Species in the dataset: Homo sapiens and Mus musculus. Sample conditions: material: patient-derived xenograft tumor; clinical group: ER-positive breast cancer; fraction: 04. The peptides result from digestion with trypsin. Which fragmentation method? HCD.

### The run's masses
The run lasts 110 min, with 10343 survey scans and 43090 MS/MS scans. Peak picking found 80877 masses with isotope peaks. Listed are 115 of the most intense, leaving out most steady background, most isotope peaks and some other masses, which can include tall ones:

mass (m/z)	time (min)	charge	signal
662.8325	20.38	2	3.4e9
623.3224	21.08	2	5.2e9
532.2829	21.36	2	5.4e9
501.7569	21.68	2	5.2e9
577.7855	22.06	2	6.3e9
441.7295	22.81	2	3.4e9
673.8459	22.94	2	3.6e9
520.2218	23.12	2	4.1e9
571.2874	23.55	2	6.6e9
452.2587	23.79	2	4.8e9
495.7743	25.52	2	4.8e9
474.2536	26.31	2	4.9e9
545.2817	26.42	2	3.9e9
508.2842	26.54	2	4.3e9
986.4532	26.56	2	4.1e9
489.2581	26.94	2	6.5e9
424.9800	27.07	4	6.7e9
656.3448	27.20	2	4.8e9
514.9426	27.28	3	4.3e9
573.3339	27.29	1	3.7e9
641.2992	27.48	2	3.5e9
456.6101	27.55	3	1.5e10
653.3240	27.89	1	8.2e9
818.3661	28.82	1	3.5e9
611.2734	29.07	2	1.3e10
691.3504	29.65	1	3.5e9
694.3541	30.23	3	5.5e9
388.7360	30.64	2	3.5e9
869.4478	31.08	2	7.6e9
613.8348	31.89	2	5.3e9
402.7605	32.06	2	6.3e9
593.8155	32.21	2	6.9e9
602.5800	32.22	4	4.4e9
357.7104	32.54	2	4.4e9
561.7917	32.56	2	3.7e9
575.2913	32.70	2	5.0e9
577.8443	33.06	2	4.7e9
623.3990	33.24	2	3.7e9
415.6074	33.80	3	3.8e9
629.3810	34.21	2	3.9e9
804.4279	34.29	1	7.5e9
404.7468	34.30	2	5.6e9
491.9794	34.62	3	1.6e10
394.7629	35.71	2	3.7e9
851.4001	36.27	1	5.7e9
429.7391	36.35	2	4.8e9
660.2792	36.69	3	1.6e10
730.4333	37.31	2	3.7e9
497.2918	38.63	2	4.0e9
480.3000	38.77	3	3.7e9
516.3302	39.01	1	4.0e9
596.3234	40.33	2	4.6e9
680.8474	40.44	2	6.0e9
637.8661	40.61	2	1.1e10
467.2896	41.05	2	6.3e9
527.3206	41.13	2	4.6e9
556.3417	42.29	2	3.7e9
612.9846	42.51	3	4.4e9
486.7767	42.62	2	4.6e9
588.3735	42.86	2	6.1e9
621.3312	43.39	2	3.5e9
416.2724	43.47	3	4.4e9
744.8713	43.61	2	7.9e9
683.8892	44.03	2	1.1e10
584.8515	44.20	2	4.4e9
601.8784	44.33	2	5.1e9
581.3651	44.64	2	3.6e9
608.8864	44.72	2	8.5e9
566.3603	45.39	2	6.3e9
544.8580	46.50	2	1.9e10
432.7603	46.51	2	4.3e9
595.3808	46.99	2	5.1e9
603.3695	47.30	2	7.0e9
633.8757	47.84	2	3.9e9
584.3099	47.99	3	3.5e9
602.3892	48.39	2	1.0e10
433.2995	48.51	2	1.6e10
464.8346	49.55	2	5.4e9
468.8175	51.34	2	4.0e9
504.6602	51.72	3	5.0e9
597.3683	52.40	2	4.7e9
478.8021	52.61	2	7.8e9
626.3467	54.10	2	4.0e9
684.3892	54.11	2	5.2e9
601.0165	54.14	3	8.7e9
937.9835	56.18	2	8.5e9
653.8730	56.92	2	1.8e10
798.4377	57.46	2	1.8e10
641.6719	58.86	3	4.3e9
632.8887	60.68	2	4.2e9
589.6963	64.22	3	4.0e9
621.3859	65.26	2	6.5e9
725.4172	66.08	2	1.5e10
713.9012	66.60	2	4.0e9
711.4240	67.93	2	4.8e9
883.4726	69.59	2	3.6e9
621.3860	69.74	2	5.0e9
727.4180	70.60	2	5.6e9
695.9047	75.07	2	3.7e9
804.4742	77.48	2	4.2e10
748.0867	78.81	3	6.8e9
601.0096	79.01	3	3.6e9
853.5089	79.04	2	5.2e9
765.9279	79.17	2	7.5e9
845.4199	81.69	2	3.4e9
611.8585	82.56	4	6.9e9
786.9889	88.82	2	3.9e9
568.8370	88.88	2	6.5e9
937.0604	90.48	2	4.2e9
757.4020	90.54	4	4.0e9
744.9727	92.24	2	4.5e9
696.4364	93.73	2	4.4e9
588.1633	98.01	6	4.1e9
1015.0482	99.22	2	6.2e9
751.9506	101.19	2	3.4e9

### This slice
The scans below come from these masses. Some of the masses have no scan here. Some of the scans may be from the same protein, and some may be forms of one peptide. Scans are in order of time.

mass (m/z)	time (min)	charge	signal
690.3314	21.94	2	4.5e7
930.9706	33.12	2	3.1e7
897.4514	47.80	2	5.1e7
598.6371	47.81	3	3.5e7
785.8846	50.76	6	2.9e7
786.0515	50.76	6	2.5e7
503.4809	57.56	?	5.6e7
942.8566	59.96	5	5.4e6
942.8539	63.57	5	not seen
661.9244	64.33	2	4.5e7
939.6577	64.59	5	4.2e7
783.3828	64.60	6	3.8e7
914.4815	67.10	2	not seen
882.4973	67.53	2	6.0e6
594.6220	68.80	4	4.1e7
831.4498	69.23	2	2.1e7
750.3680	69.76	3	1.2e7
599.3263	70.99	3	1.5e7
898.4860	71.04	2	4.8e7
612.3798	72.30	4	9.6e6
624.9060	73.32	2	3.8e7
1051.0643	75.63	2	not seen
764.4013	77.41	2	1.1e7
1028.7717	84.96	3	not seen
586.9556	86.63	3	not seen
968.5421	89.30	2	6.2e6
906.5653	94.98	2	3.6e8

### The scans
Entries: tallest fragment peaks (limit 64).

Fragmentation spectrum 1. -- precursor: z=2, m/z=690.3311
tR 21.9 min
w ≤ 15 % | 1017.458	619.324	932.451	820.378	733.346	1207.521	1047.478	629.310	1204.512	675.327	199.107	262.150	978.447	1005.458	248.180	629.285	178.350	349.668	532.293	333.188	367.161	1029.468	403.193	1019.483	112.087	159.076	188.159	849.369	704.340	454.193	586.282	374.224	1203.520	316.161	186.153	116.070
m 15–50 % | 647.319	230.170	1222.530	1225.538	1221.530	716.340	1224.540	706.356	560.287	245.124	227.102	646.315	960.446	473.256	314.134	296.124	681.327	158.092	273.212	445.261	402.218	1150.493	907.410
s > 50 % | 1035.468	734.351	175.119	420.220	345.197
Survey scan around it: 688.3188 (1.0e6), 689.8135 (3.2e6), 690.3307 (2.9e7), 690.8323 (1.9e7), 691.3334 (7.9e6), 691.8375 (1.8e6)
Leading candidate: (tmt)-DGASSSPESASR
Chance of being right: 99%
Fragment ions: 112.087: imm R-NH3; 158.092: y1-NH3; 159.076: int. AS; 175.119: y1; 199.107: int. PE-CO; 227.102: int. PE; 230.170: whole tag; 245.124: y2-NH3; 262.150: y2; 296.124: int. SPE-H2O; 314.134: int. SPE; 316.161: y3-NH3; 333.188: y3; 345.197: b1; 374.224: a2; 402.218: b2; 403.193: y4-NH3; 420.220: y4; 445.261: a3; 473.256: b3; 532.293: a4; 560.287: b4; 619.324: a5; 629.285: y6-NH3; 629.310: b5-H2O; 646.315: y6; 647.319: b5; 681.327: p-H2O²⁺; 706.356: a6; 716.340: b6-H2O; 733.346: y7; 734.351: b6; 820.378: y8; 907.410: y9; 932.451: a8; 960.446: b8; 978.447: y10; 1017.458: y11-H2O; 1019.483: a9; 1029.468: b9-H2O; 1035.468: y11; 1047.478: b9

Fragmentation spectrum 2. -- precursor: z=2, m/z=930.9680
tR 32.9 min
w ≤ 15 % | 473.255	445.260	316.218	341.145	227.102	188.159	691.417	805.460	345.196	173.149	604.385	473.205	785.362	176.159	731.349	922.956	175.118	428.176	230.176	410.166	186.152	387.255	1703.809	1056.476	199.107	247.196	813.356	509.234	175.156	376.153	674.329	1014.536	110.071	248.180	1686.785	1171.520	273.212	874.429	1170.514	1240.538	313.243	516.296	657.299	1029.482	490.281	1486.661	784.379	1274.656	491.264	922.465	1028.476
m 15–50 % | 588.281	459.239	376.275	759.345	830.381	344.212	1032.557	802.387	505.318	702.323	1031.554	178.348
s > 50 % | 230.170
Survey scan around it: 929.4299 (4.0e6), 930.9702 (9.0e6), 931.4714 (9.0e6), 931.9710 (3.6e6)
Leading candidate: (tmt)-NEDNGAPENSVEK(tmt)
Chance of being right: 99%
Fragment ions: 199.107: int. PE-CO; 227.102: int. PE; 230.170: whole tag; 316.218: a1; 341.145: int. PEN; 344.212: b1; 376.275: y1; 428.176: int. PENS; 445.260: a2; 459.239: y6-NH3²⁺; 473.255: b2; 505.318: y2; 588.281: b3; 604.385: y3; 674.329: a4; 691.417: y4; 702.323: b4; 731.349: a5; 759.345: b5; 802.387: a6; 805.460: y5; 813.356: b6-NH3; 830.381: b6; 1014.536: y7-NH3; 1028.476: a8; 1029.482: a8 isotope; 1031.554: y7; 1056.476: b8; 1170.514: b9; 1171.520: b9 isotope

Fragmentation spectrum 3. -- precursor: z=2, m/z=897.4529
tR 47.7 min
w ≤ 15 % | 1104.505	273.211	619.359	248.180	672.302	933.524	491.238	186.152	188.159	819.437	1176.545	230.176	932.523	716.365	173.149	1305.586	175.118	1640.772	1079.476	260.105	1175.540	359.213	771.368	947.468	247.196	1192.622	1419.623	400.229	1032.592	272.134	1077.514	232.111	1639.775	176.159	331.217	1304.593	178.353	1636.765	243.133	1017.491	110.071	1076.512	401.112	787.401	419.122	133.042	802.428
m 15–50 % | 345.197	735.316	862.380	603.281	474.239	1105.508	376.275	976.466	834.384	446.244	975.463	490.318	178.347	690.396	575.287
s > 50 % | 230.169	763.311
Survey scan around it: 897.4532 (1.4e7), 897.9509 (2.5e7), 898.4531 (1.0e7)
Leading candidate: (tmt)-DEEC(cam)VLEAENK(tmt)
Chance of being right: 99%
Fragment ions: 133.042: imm C(cam); 230.169: whole tag; 232.111: int. C(cam)V-CO; 243.133: int. LE; 260.105: int. C(cam)V; 345.197: b1; 376.275: y1; 401.112: int. EEC(cam)-H2O; 419.122: int. EEC(cam); 446.244: a2; 474.239: b2; 490.318: y2; 575.287: a3; 603.281: b3; 619.359: y3; 690.396: y4; 735.316: a4; 763.311: b4; 819.437: y5; 834.384: a5; 862.380: b5; 932.523: y6; 947.468: a6; 975.463: b6; 976.466: b6 isotope; 1076.512: a7; 1077.514: a7 isotope; 1104.505: b7; 1175.540: b8; 1304.593: b9

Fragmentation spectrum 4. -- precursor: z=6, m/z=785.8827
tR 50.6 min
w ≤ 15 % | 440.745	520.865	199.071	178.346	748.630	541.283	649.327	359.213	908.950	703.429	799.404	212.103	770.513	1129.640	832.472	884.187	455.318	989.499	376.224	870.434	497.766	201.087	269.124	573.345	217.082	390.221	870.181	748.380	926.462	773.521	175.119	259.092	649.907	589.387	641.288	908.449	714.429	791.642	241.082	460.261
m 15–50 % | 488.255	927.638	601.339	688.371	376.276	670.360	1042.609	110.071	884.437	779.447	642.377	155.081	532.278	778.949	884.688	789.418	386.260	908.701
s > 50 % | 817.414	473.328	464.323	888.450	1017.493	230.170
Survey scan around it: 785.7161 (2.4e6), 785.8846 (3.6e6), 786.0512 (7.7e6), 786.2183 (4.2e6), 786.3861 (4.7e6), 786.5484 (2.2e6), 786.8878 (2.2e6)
Leading candidate: (tmt)-EEISEAEPGGGSLGDGRPPEESAHEM(ox)MEEEEEIPK(tmt)PK(tmt)
Chance of being right: 50%
Could also be: (tmt)-EEISEAEPGGGSLGDGRPPEESAHEMM(ox)EEEEEIPK(tmt)PK(tmt), probability 40%
Fragment ions, assuming the first: 110.071: imm H; 155.081: int. PG; 199.071: int. SE-H2O; 201.087: int. EA; 212.103: int. PGG; 217.082: int. SE; 230.170: whole tag; 241.082: int. EE-H2O; 259.092: int. EE; 269.124: int. PGGG; 359.213: b1; 376.276: y1; 455.318: y2-H2O; 460.261: a2; 464.323: y4²⁺; 473.328: y2; 488.255: b2; 520.865: y5²⁺; 573.345: a3; 601.339: b3; 649.907: y7²⁺; 670.360: b4-H2O; 688.371: b4; 714.429: y8²⁺; 778.949: y9²⁺; 779.447: y9²⁺ isotope; 789.418: a5; 799.404: b5-H2O; 817.414: b5; 870.434: b6-H2O; 888.450: b6; 927.638: y4; 989.499: a7; 1017.493: b7

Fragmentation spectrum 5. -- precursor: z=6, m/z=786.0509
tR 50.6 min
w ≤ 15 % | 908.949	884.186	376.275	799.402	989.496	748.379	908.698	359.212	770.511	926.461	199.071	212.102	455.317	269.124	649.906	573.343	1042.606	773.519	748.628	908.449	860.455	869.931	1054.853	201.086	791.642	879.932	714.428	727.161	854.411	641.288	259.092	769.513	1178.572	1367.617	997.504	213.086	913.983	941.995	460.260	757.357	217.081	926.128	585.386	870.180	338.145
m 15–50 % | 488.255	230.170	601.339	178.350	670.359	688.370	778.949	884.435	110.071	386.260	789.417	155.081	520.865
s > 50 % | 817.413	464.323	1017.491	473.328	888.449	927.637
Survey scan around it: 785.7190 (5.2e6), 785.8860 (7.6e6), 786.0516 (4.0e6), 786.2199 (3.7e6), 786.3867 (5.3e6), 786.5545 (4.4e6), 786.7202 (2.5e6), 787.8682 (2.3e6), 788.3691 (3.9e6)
Leading candidate: (tmt)-EEISEAEP(ox)GGGSLGDGRPPEESAHEMMEEEEEIPK(tmt)PK(tmt) picked at isotope +1
Chance of being right: 50%
Could also be: (tmt)-EEISEAEPGGGSLGDGRPPEESAHEM(ox)MEEEEEIPK(tmt)PK(tmt) picked at isotope +1, probability 15%; (tmt)-EEISEAEPGGGSLGDGRPPEESAHEMM(ox)EEEEEIPK(tmt)PK(tmt) picked at isotope +1, probability 10%
Fragment ions, assuming the first: 110.071: imm H; 199.071: int. SE-H2O; 201.086: int. EA; 217.081: int. SE; 230.170: whole tag; 259.092: int. EE; 338.145: int. AHE; 359.212: b1; 376.275: y1; 455.317: y2-H2O; 460.260: a2; 464.323: y4²⁺; 473.328: y2; 488.255: b2; 520.865: y5²⁺; 573.343: a3; 585.386: y6²⁺; 601.339: b3; 649.906: y7²⁺; 670.359: b4-H2O; 688.370: b4; 714.428: y8²⁺; 778.949: y9²⁺; 789.417: a5; 799.402: b5-H2O; 817.413: b5; 860.455: a6; 888.449: b6; 927.637: y4; 989.496: a7; 1017.491: b7

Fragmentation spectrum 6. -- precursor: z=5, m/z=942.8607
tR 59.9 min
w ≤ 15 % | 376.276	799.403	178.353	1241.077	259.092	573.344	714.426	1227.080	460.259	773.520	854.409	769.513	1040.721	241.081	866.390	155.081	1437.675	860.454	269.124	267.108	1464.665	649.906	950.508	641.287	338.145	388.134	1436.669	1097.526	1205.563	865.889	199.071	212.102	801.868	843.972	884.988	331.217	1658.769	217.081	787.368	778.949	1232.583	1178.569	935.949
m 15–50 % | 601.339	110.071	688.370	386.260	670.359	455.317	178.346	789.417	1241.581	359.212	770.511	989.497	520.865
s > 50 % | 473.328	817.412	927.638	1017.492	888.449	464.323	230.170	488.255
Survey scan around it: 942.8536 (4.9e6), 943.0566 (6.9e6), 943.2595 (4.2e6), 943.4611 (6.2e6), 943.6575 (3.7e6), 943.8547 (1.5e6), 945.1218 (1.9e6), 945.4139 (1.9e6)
Leading candidate: (tmt)-EEISEAEPGGGSLGDGRPPEESAHEM(ox)MEEEEEIPK(tmt)PK(tmt)
Chance of being right: 55%
Could also be: (tmt)-EEISEAEPGGGSLGDGRPPEESAHEMM(ox)EEEEEIPK(tmt)PK(tmt), probability 45%
Fragment ions, assuming the first: 110.071: imm H; 155.081: int. PG; 199.071: int. SE-H2O; 212.102: int. PGG; 217.081: int. SE; 230.170: whole tag; 241.081: int. EE-H2O; 259.092: int. EE; 267.108: int. HE; 269.124: int. PGGG; 331.217: a1; 338.145: int. AHE; 359.212: b1; 376.276: y1; 388.134: int. EEE; 455.317: y2-H2O; 460.259: a2; 464.323: y4²⁺; 473.328: y2; 488.255: b2; 520.865: y5²⁺; 573.344: a3; 601.339: b3; 649.906: y7²⁺; 670.359: b4-H2O; 688.370: b4; 714.426: y8²⁺; 778.949: y9²⁺; 789.417: a5; 799.403: b5-H2O; 817.412: b5; 860.454: a6; 888.449: b6; 927.638: y4; 935.949: b17²⁺; 989.497: a7; 1017.492: b7; 1040.721: y5; 1097.526: b20²⁺; 1205.563: b22²⁺; 1241.077: b23²⁺; 1241.581: b23²⁺ isotope

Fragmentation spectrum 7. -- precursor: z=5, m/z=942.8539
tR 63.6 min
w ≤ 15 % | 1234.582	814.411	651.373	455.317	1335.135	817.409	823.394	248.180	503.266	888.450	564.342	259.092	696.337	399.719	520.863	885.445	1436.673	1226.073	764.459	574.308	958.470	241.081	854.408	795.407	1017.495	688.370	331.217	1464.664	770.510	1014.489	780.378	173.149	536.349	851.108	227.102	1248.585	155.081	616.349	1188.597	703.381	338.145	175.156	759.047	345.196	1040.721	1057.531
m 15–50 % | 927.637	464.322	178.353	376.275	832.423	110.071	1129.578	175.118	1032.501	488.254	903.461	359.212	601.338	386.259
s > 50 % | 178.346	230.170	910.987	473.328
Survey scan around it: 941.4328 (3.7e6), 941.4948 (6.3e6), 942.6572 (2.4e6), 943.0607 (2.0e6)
Leading candidate: (tmt)-EEISEAEPGGGSLGDGRPPEESAHEM(ox)MEEEEEIPK(tmt)PK(tmt)
Chance of being right: 45%
Could also be: (tmt)-EEISEAEPGGGSLGDGRPPEESAHEMM(ox)EEEEEIPK(tmt)PK(tmt), probability 45%
Fragment ions, assuming the first: 110.071: imm H; 230.170: whole tag; 331.217: a1; 338.145: int. AHE; 359.212: b1; 376.275: y1; 455.317: y2-H2O; 464.322: y4²⁺; 473.328: y2; 488.254: b2; 520.863: y5²⁺; 601.338: b3; 688.370: b4; 817.409: b5; 888.450: b6; 927.637: y4; 1017.495: b7; 1040.721: y5

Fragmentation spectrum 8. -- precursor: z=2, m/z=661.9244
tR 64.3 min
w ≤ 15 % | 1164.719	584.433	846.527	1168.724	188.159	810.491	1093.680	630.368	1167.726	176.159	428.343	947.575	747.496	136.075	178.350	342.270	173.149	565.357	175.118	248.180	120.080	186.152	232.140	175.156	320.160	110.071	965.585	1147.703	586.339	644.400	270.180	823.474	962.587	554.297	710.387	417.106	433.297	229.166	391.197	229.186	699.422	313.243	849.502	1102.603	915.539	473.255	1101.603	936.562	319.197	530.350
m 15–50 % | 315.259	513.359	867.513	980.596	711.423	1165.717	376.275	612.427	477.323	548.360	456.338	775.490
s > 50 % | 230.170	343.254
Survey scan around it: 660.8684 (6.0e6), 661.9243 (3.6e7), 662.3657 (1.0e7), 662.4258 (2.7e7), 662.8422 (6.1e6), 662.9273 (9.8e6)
Leading candidate: (tmt)-IIGVYATK(tmt)
Chance of being right: 99%
Fragment ions: 136.075: imm Y; 230.170: whole tag; 270.180: int. IGV; 315.259: a1; 320.160: int. GVY; 343.254: b1; 376.275: y1; 391.197: int. GVYA; 428.343: a2; 456.338: b2; 477.323: y2; 513.359: b3; 530.350: y3-H2O; 548.360: y3; 584.433: a4; 612.427: b4; 711.423: y4; 747.496: a5; 775.490: b5; 810.491: y5; 846.527: b6; 849.502: y6-H2O; 867.513: y6; 947.575: b7; 962.587: y7-H2O; 980.596: y7

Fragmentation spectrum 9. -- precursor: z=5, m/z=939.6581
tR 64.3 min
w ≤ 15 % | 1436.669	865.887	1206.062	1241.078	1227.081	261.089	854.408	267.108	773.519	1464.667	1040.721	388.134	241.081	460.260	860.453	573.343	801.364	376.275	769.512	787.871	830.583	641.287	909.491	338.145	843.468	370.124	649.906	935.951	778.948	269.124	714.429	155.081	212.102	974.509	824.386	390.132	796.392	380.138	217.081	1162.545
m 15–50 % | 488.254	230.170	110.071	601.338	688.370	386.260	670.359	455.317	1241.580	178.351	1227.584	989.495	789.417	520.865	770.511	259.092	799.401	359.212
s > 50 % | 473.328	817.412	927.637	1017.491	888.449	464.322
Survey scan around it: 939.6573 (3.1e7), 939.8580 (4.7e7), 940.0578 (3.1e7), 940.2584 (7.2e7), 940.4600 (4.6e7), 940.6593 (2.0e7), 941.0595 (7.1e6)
Leading candidate: (tmt)-EEISEAEPGGGSLGDGRPPEESAHEMMEEEEEIPK(tmt)PK(tmt)
Chance of being right: 99%
Fragment ions: 110.071: imm H; 155.081: int. PG; 212.102: int. PGG; 217.081: int. SE; 230.170: whole tag; 241.081: int. EE-H2O; 259.092: int. EE; 261.089: int. EM; 267.108: int. HE; 269.124: int. PGGG; 338.145: int. AHE; 359.212: b1; 370.124: int. EEE-H2O; 376.275: y1; 388.134: int. EEE; 390.132: int. MEE; 455.317: y2-H2O; 460.260: a2; 464.322: y4²⁺; 473.328: y2; 488.254: b2; 520.865: y5²⁺; 573.343: a3; 601.338: b3; 649.906: y7²⁺; 670.359: b4-H2O; 688.370: b4; 714.429: y8²⁺; 778.948: y9²⁺; 789.417: a5; 799.401: b5-H2O; 817.412: b5; 830.583: y3; 843.468: y10²⁺; 860.453: a6; 888.449: b6; 927.637: y4; 935.951: b17²⁺; 974.509: y12²⁺; 989.495: a7; 1017.491: b7; 1040.721: y5; 1241.078: b23²⁺; 1241.580: b23²⁺ isotope

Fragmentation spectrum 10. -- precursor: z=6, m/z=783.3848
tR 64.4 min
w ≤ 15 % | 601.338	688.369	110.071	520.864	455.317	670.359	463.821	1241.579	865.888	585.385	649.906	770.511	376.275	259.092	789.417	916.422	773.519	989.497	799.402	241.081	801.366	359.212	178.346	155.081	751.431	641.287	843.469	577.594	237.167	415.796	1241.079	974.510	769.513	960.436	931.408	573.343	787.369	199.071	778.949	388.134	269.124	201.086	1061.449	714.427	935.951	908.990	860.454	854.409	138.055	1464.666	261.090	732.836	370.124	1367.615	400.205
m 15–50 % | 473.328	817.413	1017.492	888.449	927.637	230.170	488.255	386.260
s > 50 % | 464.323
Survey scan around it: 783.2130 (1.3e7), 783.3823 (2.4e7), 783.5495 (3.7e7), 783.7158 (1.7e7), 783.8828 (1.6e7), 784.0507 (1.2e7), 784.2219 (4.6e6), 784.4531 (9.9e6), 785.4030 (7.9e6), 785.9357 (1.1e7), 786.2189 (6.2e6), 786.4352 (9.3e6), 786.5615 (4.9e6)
Leading candidate: (tmt)-EEISEAEPGGGSLGDGRPPEESAHEMMEEEEEIPK(tmt)PK(tmt) picked at isotope +1
Chance of being right: 99%
Fragment ions: 110.071: imm H; 155.081: int. PG; 201.086: int. EA; 230.170: whole tag; 237.167: y2²⁺; 241.081: int. EE-H2O; 259.092: int. EE; 261.090: int. EM; 269.124: int. PGGG; 359.212: b1; 370.124: int. EEE-H2O; 376.275: y1; 388.134: int. EEE; 415.796: y3²⁺; 455.317: y2-H2O; 464.323: y4²⁺; 473.328: y2; 488.255: b2; 520.864: y5²⁺; 573.343: a3; 585.385: y6²⁺; 601.338: b3; 649.906: y7²⁺; 670.359: b4-H2O; 688.369: b4; 714.427: y8²⁺; 778.949: y9²⁺; 789.417: a5; 799.402: b5-H2O; 817.413: b5; 843.469: y10²⁺; 860.454: a6; 888.449: b6; 908.990: y11²⁺; 916.422: b25³⁺; 927.637: y4; 935.951: b17²⁺; 974.510: y12²⁺; 989.497: a7; 1017.492: b7; 1241.079: b23²⁺; 1241.579: b23²⁺ isotope

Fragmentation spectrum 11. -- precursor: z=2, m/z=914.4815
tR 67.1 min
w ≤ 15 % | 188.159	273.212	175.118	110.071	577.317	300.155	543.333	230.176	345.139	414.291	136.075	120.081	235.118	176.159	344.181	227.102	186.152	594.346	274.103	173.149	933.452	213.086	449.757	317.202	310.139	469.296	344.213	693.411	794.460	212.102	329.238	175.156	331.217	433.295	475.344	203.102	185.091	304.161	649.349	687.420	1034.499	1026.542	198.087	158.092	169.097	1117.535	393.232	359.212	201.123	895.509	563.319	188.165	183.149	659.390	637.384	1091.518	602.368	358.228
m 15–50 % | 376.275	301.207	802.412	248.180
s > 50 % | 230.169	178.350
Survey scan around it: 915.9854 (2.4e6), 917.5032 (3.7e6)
Leading candidate: (tmt)-ALESGDMTTVW(diox)K(tmt)
Chance of being right: 90%
Fragment ions: 230.169: whole tag; 273.212: a1; 274.103: int. ESG; 301.207: b1; 376.275: y1; 414.291: b2; 543.333: b3; 577.317: y2-NH3; 594.346: y2; 693.411: y3; 794.460: y4; 802.412: b6; 895.509: y5; 933.452: b7; 1026.542: y6; 1034.499: b8; 1117.535: b9-H2O

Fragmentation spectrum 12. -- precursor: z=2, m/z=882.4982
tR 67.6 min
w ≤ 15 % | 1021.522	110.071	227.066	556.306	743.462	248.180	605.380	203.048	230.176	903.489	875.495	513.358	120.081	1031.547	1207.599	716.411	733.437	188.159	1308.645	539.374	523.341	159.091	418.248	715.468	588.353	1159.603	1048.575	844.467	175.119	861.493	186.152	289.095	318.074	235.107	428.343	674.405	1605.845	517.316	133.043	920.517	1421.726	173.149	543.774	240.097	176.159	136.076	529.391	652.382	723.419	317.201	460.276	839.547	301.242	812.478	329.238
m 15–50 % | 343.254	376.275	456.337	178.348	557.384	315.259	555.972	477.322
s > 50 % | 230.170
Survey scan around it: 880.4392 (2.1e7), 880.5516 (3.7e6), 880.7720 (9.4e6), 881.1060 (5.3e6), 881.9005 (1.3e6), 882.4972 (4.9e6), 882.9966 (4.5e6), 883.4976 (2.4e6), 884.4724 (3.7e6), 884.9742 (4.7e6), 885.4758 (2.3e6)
Leading candidate: (tmt)-LLTWC(cam)QQQTK(tmt)
Chance of being right: 99%
Fragment ions: 133.043: imm C(cam); 159.091: imm W; 230.170: whole tag; 289.095: int. C(cam)Q; 315.259: a1; 343.254: b1; 376.275: y1; 428.343: a2; 456.337: b2; 477.322: y2; 529.391: a3; 539.374: b3-H2O; 557.384: b3; 588.353: y3-NH3; 605.380: y3; 715.468: a4; 716.411: y4-NH3; 733.437: y4; 743.462: b4; 844.467: y5-NH3; 861.493: y5; 875.495: a5; 903.489: b5; 1021.522: y6; 1031.547: b6; 1159.603: b7; 1207.599: y7; 1308.645: y8; 1421.726: y9

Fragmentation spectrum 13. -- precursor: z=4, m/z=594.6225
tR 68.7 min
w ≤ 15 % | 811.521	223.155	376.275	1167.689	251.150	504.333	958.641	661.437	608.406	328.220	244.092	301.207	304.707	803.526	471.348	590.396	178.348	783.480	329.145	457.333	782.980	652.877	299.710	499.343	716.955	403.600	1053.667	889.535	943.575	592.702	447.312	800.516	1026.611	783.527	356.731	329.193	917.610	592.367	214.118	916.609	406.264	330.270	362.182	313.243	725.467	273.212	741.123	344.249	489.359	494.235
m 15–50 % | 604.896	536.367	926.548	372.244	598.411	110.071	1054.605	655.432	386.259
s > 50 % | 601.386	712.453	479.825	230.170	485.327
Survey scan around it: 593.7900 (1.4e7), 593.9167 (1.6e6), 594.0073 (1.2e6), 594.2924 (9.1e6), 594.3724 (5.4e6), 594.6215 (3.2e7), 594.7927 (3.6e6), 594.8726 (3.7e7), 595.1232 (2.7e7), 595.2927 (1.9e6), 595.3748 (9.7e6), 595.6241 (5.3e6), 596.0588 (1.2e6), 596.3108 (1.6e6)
Leading candidate: (tmt)-AAILGGVDQIHIK(tmt)PGAK(tmt)
Chance of being right: 99%
Fragment ions: 110.071: imm H; 214.118: int. GGV; 223.155: int. IH-CO; 230.170: whole tag; 244.092: int. DQ; 251.150: int. IH; 273.212: a1; 301.207: b1; 329.145: int. GGVD; 344.249: a2; 372.244: b2; 376.275: y1; 403.600: y7³⁺; 447.312: y2; 457.333: a3; 471.348: int. IK(tmt); 479.825: y5²⁺; 485.327: b3; 494.235: int. DQIH; 504.333: y3; 536.367: y6²⁺; 592.367: b13³⁺; 592.702: b13³⁺ isotope; 598.411: b4; 601.386: y4; 604.896: y7²⁺; 608.406: int. HIK(tmt); 652.877: b11²⁺; 655.432: b5; 661.437: y8²⁺; 712.453: b6; 716.955: y9-NH3²⁺; 725.467: y9²⁺; 782.980: y10²⁺; 783.480: y10²⁺ isotope; 783.527: a7; 811.521: b7; 889.535: y13²⁺; 926.548: b8; 958.641: y5; 1026.611: a9; 1054.605: b9; 1167.689: b10

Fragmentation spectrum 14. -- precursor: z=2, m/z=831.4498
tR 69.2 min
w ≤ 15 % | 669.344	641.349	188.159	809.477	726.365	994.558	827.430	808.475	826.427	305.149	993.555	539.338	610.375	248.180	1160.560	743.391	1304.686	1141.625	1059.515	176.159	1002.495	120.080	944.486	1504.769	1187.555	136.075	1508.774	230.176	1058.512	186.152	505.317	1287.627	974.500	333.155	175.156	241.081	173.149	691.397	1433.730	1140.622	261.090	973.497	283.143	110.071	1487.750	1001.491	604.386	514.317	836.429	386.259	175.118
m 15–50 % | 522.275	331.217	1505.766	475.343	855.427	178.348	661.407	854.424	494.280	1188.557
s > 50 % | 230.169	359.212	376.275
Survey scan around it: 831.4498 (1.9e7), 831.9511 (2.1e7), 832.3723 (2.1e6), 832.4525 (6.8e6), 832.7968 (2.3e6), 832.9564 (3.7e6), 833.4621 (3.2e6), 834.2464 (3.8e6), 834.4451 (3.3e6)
Leading candidate: (tmt)-EYFGQFGEVK(tmt)
Chance of being right: 99%
Fragment ions: 120.080: imm F; 136.075: imm Y; 230.169: whole tag; 331.217: a1; 333.155: int. FGQ; 359.212: b1; 376.275: y1; 475.343: y2; 494.280: a2; 522.275: b2; 604.386: y3; 641.349: a3; 661.407: y4; 669.344: b3; 726.365: b4; 808.475: y5; 826.427: a5; 827.430: a5 isotope; 854.424: b5; 855.427: b5 isotope; 973.497: a6; 974.500: a6 isotope; 993.555: y7; 994.558: y7 isotope; 1001.491: b6; 1058.512: b7; 1059.515: b7 isotope; 1140.622: y8; 1187.555: b8

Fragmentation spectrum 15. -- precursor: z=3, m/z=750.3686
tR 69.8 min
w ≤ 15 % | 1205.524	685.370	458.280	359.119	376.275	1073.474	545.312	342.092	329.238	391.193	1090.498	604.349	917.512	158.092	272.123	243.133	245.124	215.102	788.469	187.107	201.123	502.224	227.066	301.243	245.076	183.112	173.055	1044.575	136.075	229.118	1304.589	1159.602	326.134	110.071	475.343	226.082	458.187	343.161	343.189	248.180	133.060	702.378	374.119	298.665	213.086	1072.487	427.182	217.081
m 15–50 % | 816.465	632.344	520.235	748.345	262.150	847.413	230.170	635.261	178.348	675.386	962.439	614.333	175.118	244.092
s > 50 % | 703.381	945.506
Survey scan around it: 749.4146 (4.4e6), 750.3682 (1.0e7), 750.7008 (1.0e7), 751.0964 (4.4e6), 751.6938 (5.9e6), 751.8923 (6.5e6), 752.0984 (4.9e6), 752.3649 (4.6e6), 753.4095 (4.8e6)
Leading candidate: (tmt)-VESSALEVDQDVLDEESR
Chance of being right: 99%
Fragment ions: 158.092: y1-NH3; 175.118: y1; 187.107: int. VD-CO; 201.123: int. EV-CO; 215.102: int. VD; 217.081: int. ES; 227.066: int. DE-H2O; 229.118: int. EV; 230.170: whole tag; 243.133: int. LE; 244.092: int. DQ; 245.076: int. DE; 245.124: y2-NH3; 262.150: y2; 301.243: a1; 329.238: b1; 343.161: int. VDQ; 359.119: int. DQD; 374.119: int. DEE; 391.193: y3; 458.187: int. VDQD; 458.280: b2; 502.224: y4-H2O; 520.235: y4; 545.312: b3; 604.349: a4; 614.333: b4-H2O; 632.344: b4; 635.261: y5; 675.386: a5; 685.370: b5-H2O; 703.381: b5; 748.345: y6; 788.469: a6; 816.465: b6; 847.413: y7; 917.512: a7; 945.506: b7; 962.439: y8; 1044.575: b8; 1072.487: y9-H2O; 1073.474: y9-NH3; 1090.498: y9; 1159.602: b9; 1205.524: y10; 1304.589: y11

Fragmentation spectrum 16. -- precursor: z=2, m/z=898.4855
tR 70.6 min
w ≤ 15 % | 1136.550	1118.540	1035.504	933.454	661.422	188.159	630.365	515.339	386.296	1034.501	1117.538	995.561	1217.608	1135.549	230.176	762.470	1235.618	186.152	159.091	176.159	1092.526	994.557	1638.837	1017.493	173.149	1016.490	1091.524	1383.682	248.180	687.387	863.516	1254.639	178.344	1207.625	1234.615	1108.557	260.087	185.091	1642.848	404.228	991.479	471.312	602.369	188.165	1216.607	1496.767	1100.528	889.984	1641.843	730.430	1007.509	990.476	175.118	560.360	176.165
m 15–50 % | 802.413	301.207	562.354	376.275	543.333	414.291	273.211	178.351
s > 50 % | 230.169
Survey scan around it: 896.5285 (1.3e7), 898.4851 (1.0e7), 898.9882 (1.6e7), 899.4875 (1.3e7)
Against scan 11, the neutral mass is about 31.99 Da lighter. The peaks in common include that scan's b1, b2, b3, b6, b7, b8 and y1. Moved by the same mass: that scan's y2 to 562.354, y3 to 661.422, y4 to 762.470, y5 to 863.516, y6 to 994.557.
Leading candidate: (tmt)-ALESGDMTTVWK(tmt)
Chance of being right: 99%
Fragment ions: 159.091: imm W; 230.169: whole tag; 260.087: int. SGD; 273.211: a1; 301.207: b1; 376.275: y1; 386.296: a2; 414.291: b2; 515.339: a3; 543.333: b3; 562.354: y2; 602.369: a4; 630.365: b4; 661.422: y3; 687.387: b5; 762.470: y4; 802.413: b6; 863.516: y5; 933.454: b7; 994.557: y6; 995.561: y6 isotope; 1016.490: b8-H2O; 1017.493: b8-H2O isotope; 1034.501: b8; 1117.538: b9-H2O; 1135.549: b9; 1216.607: b10-H2O; 1234.615: b10; 1235.618: y9-H2O

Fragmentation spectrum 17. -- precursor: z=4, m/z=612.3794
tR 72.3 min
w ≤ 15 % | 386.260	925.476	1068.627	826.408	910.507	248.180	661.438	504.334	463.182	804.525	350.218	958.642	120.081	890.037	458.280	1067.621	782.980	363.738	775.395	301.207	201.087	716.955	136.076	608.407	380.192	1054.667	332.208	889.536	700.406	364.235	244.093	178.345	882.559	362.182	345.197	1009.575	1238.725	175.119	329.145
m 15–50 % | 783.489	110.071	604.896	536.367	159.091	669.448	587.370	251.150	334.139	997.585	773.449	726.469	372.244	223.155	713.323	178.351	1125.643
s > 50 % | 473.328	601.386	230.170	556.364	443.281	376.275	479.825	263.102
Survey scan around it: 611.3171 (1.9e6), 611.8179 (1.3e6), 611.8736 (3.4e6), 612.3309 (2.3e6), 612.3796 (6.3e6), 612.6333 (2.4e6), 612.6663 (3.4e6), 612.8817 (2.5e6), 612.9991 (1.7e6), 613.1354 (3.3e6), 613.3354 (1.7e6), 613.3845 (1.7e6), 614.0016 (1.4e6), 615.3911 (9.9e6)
Against scan 13, this peptide measures about 71.03 Da heavier. The peaks in common include that scan's y4, y5, y5²⁺, y6²⁺, y7²⁺, y8²⁺, y10²⁺ and y13²⁺. Moved by the same mass: scan 13's b3 to 556.364 (b4 here), b4 to 669.448 (b5 here), b5 to 726.469 (b6 here), b6 to 783.489 (b7 here), b7 to 882.559 (b8 here).
Leading candidate: (tmt)-AAAILGGVDQIHIK(tmt)PGAK(tmt)
Chance of being right: 99%
Fragment ions: 110.071: imm H; 223.155: int. IH-CO; 230.170: whole tag; 244.093: int. DQ; 251.150: int. IH; 301.207: b1; 329.145: int. GGVD; 364.235: int. IHI; 372.244: b2; 376.275: y1; 443.281: b3; 479.825: y5²⁺; 504.334: y3; 536.367: y6²⁺; 556.364: b4; 601.386: y4; 604.896: y7²⁺; 608.407: int. HIK(tmt); 661.438: y8²⁺; 669.448: b5; 716.955: y9-NH3²⁺; 726.469: b6; 782.980: y10²⁺; 783.489: b7; 882.559: b8; 889.536: y13²⁺; 890.037: y13²⁺ isotope; 958.642: y5; 997.585: b9; 1125.643: b10; 1238.725: b11

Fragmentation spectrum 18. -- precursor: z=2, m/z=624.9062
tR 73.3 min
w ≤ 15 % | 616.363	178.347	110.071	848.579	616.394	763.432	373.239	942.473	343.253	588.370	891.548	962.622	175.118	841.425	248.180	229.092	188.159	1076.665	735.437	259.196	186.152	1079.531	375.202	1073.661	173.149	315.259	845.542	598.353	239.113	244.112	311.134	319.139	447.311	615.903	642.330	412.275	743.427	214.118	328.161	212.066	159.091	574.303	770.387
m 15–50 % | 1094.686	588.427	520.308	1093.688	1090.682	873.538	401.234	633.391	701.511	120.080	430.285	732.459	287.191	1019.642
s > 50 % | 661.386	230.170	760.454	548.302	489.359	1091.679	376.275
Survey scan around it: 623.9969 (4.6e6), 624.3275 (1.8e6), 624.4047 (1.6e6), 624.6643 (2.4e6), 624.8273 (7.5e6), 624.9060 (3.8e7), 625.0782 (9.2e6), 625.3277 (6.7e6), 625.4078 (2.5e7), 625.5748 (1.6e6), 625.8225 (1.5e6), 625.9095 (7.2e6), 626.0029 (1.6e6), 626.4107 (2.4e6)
Leading candidate: (tmt)-GNFLVLK(tmt)
Chance of being right: 99%
Fragment ions: 120.080: imm F; 230.170: whole tag; 259.196: a1; 287.191: b1; 373.239: a2; 375.202: int. NFL; 376.275: y1; 401.234: b2; 489.359: y2; 520.308: a3; 548.302: b3; 588.427: y3; 615.903: p-H2O²⁺; 616.394: p-NH3²⁺; 633.391: a4; 661.386: b4; 701.511: y4; 732.459: a5; 743.427: b5-NH3; 760.454: b5; 845.542: a6; 848.579: y5; 873.538: b6; 962.622: y6

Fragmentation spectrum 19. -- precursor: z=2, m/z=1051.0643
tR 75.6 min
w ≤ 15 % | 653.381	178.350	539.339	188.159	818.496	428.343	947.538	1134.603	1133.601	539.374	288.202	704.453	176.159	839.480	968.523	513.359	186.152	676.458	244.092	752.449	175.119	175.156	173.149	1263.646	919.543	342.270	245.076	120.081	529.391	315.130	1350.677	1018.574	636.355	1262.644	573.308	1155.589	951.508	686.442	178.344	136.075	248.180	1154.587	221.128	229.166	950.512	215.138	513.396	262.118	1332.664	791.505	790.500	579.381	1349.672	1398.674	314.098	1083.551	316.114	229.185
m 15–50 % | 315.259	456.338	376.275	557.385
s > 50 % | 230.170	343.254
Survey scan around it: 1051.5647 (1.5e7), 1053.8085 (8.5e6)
Leading candidate: (tmt)-LITFNEADESVNYK(tmt)
Chance of being right: 99%
Fragment ions: 120.081: imm F; 136.075: imm Y; 215.138: int. IT; 230.170: whole tag; 244.092: int. NE; 245.076: int. DE; 262.118: int. FN; 315.130: int. NEA; 315.259: a1; 316.114: int. EAD; 343.254: b1; 376.275: y1; 428.343: a2; 456.338: b2; 529.391: a3; 539.339: y2; 539.374: b3-H2O; 557.385: b3; 636.355: y3-NH3; 653.381: y3; 676.458: a4; 686.442: b4-H2O; 704.453: b4; 752.449: y4; 790.500: a5; 818.496: b5; 839.480: y5; 919.543: a6; 947.538: b6; 950.512: y6-H2O; 951.508: y6-H2O isotope; 968.523: y6; 1018.574: b7; 1083.551: y7; 1133.601: b8; 1134.603: b8 isotope; 1154.587: y8; 1155.589: y8 isotope; 1262.644: b9; 1263.646: b9 isotope; 1349.672: b10; 1350.677: b10 isotope

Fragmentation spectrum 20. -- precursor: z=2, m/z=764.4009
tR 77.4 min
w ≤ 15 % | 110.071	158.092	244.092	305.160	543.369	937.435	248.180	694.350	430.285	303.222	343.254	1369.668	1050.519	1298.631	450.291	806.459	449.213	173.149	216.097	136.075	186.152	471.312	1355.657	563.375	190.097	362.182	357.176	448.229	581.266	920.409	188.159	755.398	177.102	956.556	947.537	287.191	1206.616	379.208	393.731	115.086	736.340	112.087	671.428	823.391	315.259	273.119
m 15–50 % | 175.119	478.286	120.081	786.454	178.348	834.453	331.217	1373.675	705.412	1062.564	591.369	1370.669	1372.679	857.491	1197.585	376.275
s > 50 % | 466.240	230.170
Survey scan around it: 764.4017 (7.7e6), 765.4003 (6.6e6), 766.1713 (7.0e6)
Leading candidate: (tmt)-TFINELDSGFR
Chance of being right: 99%
Fragment ions: 112.087: imm R-NH3; 120.081: imm F; 158.092: y1-NH3; 175.119: y1; 216.097: int. NE-CO; 230.170: whole tag; 244.092: int. NE; 303.222: a1; 305.160: y2-NH3; 331.217: b1; 357.176: int. INE; 362.182: y3-NH3; 379.208: y3; 448.229: y4-H2O; 449.213: y4-NH3; 450.291: a2; 466.240: y4; 478.286: b2; 563.375: a3; 581.266: y5; 591.369: b3; 694.350: y6; 705.412: b4; 755.398: p-H2O²⁺; 806.459: a5; 823.391: y7; 834.453: b5; 920.409: y8-NH3; 937.435: y8; 947.537: b6; 1050.519: y9; 1062.564: b7; 1197.585: y10; 1206.616: b9

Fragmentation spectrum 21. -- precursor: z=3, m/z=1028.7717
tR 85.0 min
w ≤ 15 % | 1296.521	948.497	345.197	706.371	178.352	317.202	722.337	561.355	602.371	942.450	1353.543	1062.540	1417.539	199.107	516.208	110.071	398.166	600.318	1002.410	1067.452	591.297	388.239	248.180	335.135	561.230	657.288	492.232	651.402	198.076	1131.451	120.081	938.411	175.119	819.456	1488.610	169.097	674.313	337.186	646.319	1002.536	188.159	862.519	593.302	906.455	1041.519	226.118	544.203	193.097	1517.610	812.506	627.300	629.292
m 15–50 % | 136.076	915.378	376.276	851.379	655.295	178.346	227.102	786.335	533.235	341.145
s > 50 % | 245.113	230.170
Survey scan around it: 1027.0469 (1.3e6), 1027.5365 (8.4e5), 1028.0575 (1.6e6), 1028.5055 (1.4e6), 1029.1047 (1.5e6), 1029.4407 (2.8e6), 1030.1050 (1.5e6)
Leading candidate: (tmt)-DM(ox)YMESEGGDGYLAPENGYLMEAAPE
Chance of being right: 90%
Fragment ions: 136.076: imm Y; 227.102: y2-H2O; 230.170: whole tag; 245.113: y2; 317.202: a1; 335.135: int. NGY; 341.145: int. PEN; 345.197: b1; 398.166: int. PENG; 492.232: b2; 561.230: int. PENGY; 591.297: b3-CH4SO; 627.300: a3; 655.295: b3; 674.313: int. PENGYL; 722.337: b4-CH4SO; 786.335: b4; 851.379: b5-CH4SO; 915.378: b5; 938.411: b6-CH4SO; 1002.410: b6; 1067.452: b7-CH4SO; 1131.451: b7; 1296.521: b10-CH4SO; 1353.543: b11-CH4SO; 1417.539: b11

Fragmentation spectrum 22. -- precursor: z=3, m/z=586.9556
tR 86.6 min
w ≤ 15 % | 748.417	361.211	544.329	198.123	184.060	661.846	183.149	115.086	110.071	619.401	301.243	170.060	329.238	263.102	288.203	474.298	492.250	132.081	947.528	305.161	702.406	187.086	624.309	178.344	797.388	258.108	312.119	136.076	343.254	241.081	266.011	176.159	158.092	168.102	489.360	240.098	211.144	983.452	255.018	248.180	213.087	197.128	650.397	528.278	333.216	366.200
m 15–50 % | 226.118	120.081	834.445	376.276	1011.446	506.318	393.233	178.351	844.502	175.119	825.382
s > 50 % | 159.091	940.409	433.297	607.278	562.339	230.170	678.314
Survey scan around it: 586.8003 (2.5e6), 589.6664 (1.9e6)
Leading candidate: (tmt)-MMDAFDAWEGK(tmt)
Chance of being right: 99%
Fragment ions: 120.081: imm F; 159.091: imm W; 230.170: whole tag; 263.102: int. FD; 333.216: a1; 361.211: b1; 366.200: y4-NH3²⁺; 376.276: y1; 433.297: y2; 492.250: b2; 544.329: y3-H2O; 562.339: y3; 607.278: b3; 678.314: b4; 748.417: y4; 797.388: a5; 825.382: b5; 940.409: b6; 983.452: a7; 1011.446: b7

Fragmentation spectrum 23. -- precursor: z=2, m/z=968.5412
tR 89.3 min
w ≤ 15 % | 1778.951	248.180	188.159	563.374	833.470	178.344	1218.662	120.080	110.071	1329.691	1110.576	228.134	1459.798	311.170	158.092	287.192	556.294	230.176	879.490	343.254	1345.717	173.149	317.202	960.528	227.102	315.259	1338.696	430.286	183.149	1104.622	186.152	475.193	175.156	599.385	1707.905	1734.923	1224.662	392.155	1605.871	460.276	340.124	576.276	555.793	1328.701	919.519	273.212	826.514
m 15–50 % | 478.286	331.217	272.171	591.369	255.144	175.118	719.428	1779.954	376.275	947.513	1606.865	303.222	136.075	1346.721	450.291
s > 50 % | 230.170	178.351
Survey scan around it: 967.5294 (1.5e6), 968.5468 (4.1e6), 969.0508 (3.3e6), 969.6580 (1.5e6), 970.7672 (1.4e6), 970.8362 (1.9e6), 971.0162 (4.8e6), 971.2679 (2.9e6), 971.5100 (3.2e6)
Leading candidate: (tmt)-TFIQNNYLNLTLPR
Chance of being right: 99%
Fragment ions: 120.080: imm F; 136.075: imm Y; 158.092: y1-NH3; 175.118: y1; 228.134: int. LN; 230.170: whole tag; 255.144: y2-NH3; 272.171: y2; 303.222: a1; 331.217: b1; 392.155: int. NNY; 450.291: a2; 460.276: b2-H2O; 478.286: b2; 563.374: a3; 591.369: b3; 599.385: y5; 719.428: b4; 826.514: y7; 833.470: b5; 919.519: a6; 947.513: b6; 1110.576: b7; 1328.701: y11-NH3; 1345.717: y11; 1605.871: y13

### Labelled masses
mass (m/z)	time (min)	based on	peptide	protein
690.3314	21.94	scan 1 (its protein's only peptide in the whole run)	(tmt)-DGASSSPESASR	VGLL4 (rests on one peptide)
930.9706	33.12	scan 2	(tmt)-NEDNGAPENSVEK(tmt)	LARP4
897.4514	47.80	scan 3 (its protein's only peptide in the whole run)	(tmt)-DEEC(cam)VLEAENK(tmt)	BCAP29 (rests on one peptide)
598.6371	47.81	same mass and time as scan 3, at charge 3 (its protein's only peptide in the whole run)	(tmt)-DEEC(cam)VLEAENK(tmt)	BCAP29 (rests on one peptide)
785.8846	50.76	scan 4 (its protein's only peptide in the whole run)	(tmt)-EEISEAEPGGGSLGDGRPPEESAHEM(ox)MEEEEEIPK(tmt)PK(tmt) (site uncertain)	GSPT1 (rests on one peptide)
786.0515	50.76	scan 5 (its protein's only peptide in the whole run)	(tmt)-EEISEAEP(ox)GGGSLGDGRPPEESAHEMMEEEEEIPK(tmt)PK(tmt) picked at isotope +1 (uncertain)	GSPT1, if the peptide is right (rests on one peptide)
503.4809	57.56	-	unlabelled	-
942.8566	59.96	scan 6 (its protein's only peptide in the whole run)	(tmt)-EEISEAEPGGGSLGDGRPPEESAHEM(ox)MEEEEEIPK(tmt)PK(tmt) (site uncertain)	GSPT1 (rests on one peptide)
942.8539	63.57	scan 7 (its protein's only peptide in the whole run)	(tmt)-EEISEAEPGGGSLGDGRPPEESAHEM(ox)MEEEEEIPK(tmt)PK(tmt) (site uncertain)	GSPT1 (rests on one peptide)
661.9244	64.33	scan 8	(tmt)-IIGVYATK(tmt)	KCTD18
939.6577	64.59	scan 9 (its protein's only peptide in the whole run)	(tmt)-EEISEAEPGGGSLGDGRPPEESAHEMMEEEEEIPK(tmt)PK(tmt)	GSPT1 (rests on one peptide)
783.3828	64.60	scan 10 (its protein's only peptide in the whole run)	(tmt)-EEISEAEPGGGSLGDGRPPEESAHEMMEEEEEIPK(tmt)PK(tmt) picked at isotope +1	GSPT1 (rests on one peptide)
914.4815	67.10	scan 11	(tmt)-ALESGDMTTVW(diox)K(tmt)	Iqgap1
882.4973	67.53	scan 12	(tmt)-LLTWC(cam)QQQTK(tmt)	Mical2
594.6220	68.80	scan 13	(tmt)-AAILGGVDQIHIK(tmt)PGAK(tmt)	FBL
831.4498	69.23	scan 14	(tmt)-EYFGQFGEVK(tmt)	MSI1
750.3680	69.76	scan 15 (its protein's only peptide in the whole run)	(tmt)-VESSALEVDQDVLDEESR	SNX16 (rests on one peptide)
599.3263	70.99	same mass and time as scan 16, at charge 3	(tmt)-ALESGDMTTVWK(tmt)	Iqgap1
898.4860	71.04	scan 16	(tmt)-ALESGDMTTVWK(tmt)	Iqgap1
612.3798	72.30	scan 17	(tmt)-AAAILGGVDQIHIK(tmt)PGAK(tmt)	FBL
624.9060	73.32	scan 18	(tmt)-GNFLVLK(tmt)	ELAC2
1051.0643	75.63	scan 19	(tmt)-LITFNEADESVNYK(tmt)	KCTD18
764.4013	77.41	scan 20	(tmt)-TFINELDSGFR	Tsn
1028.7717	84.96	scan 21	(tmt)-DM(ox)YMESEGGDGYLAPENGYLMEAAPE	SNRNP70
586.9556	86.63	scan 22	(tmt)-MMDAFDAWEGK(tmt)	KCTD18
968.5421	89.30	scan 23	(tmt)-TFIQNNYLNLTLPR	Mical2
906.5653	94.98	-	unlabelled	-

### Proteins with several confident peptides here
- Scans 8, 19 and 22: 3 peptides of BTB/POZ domain-containing protein KCTD18 (KCTD18, Q6PI47, Homo sapiens). These scans cover residues 159-166, 210-220 and 257-270 of its 426 residues.
- Scans 12 and 23: 2 peptides of [F-actin]-monooxygenase MICAL2 (Mical2, Q8BML1, Mus musculus). These scans cover residues 522-531 and 647-660 of its 1951 residues.
- Scans 13 and 17: 2 peptides of rRNA 2'-O-methyltransferase fibrillarin (FBL, P22087, Homo sapiens). These scans cover residues 145-162 of its 321 residues.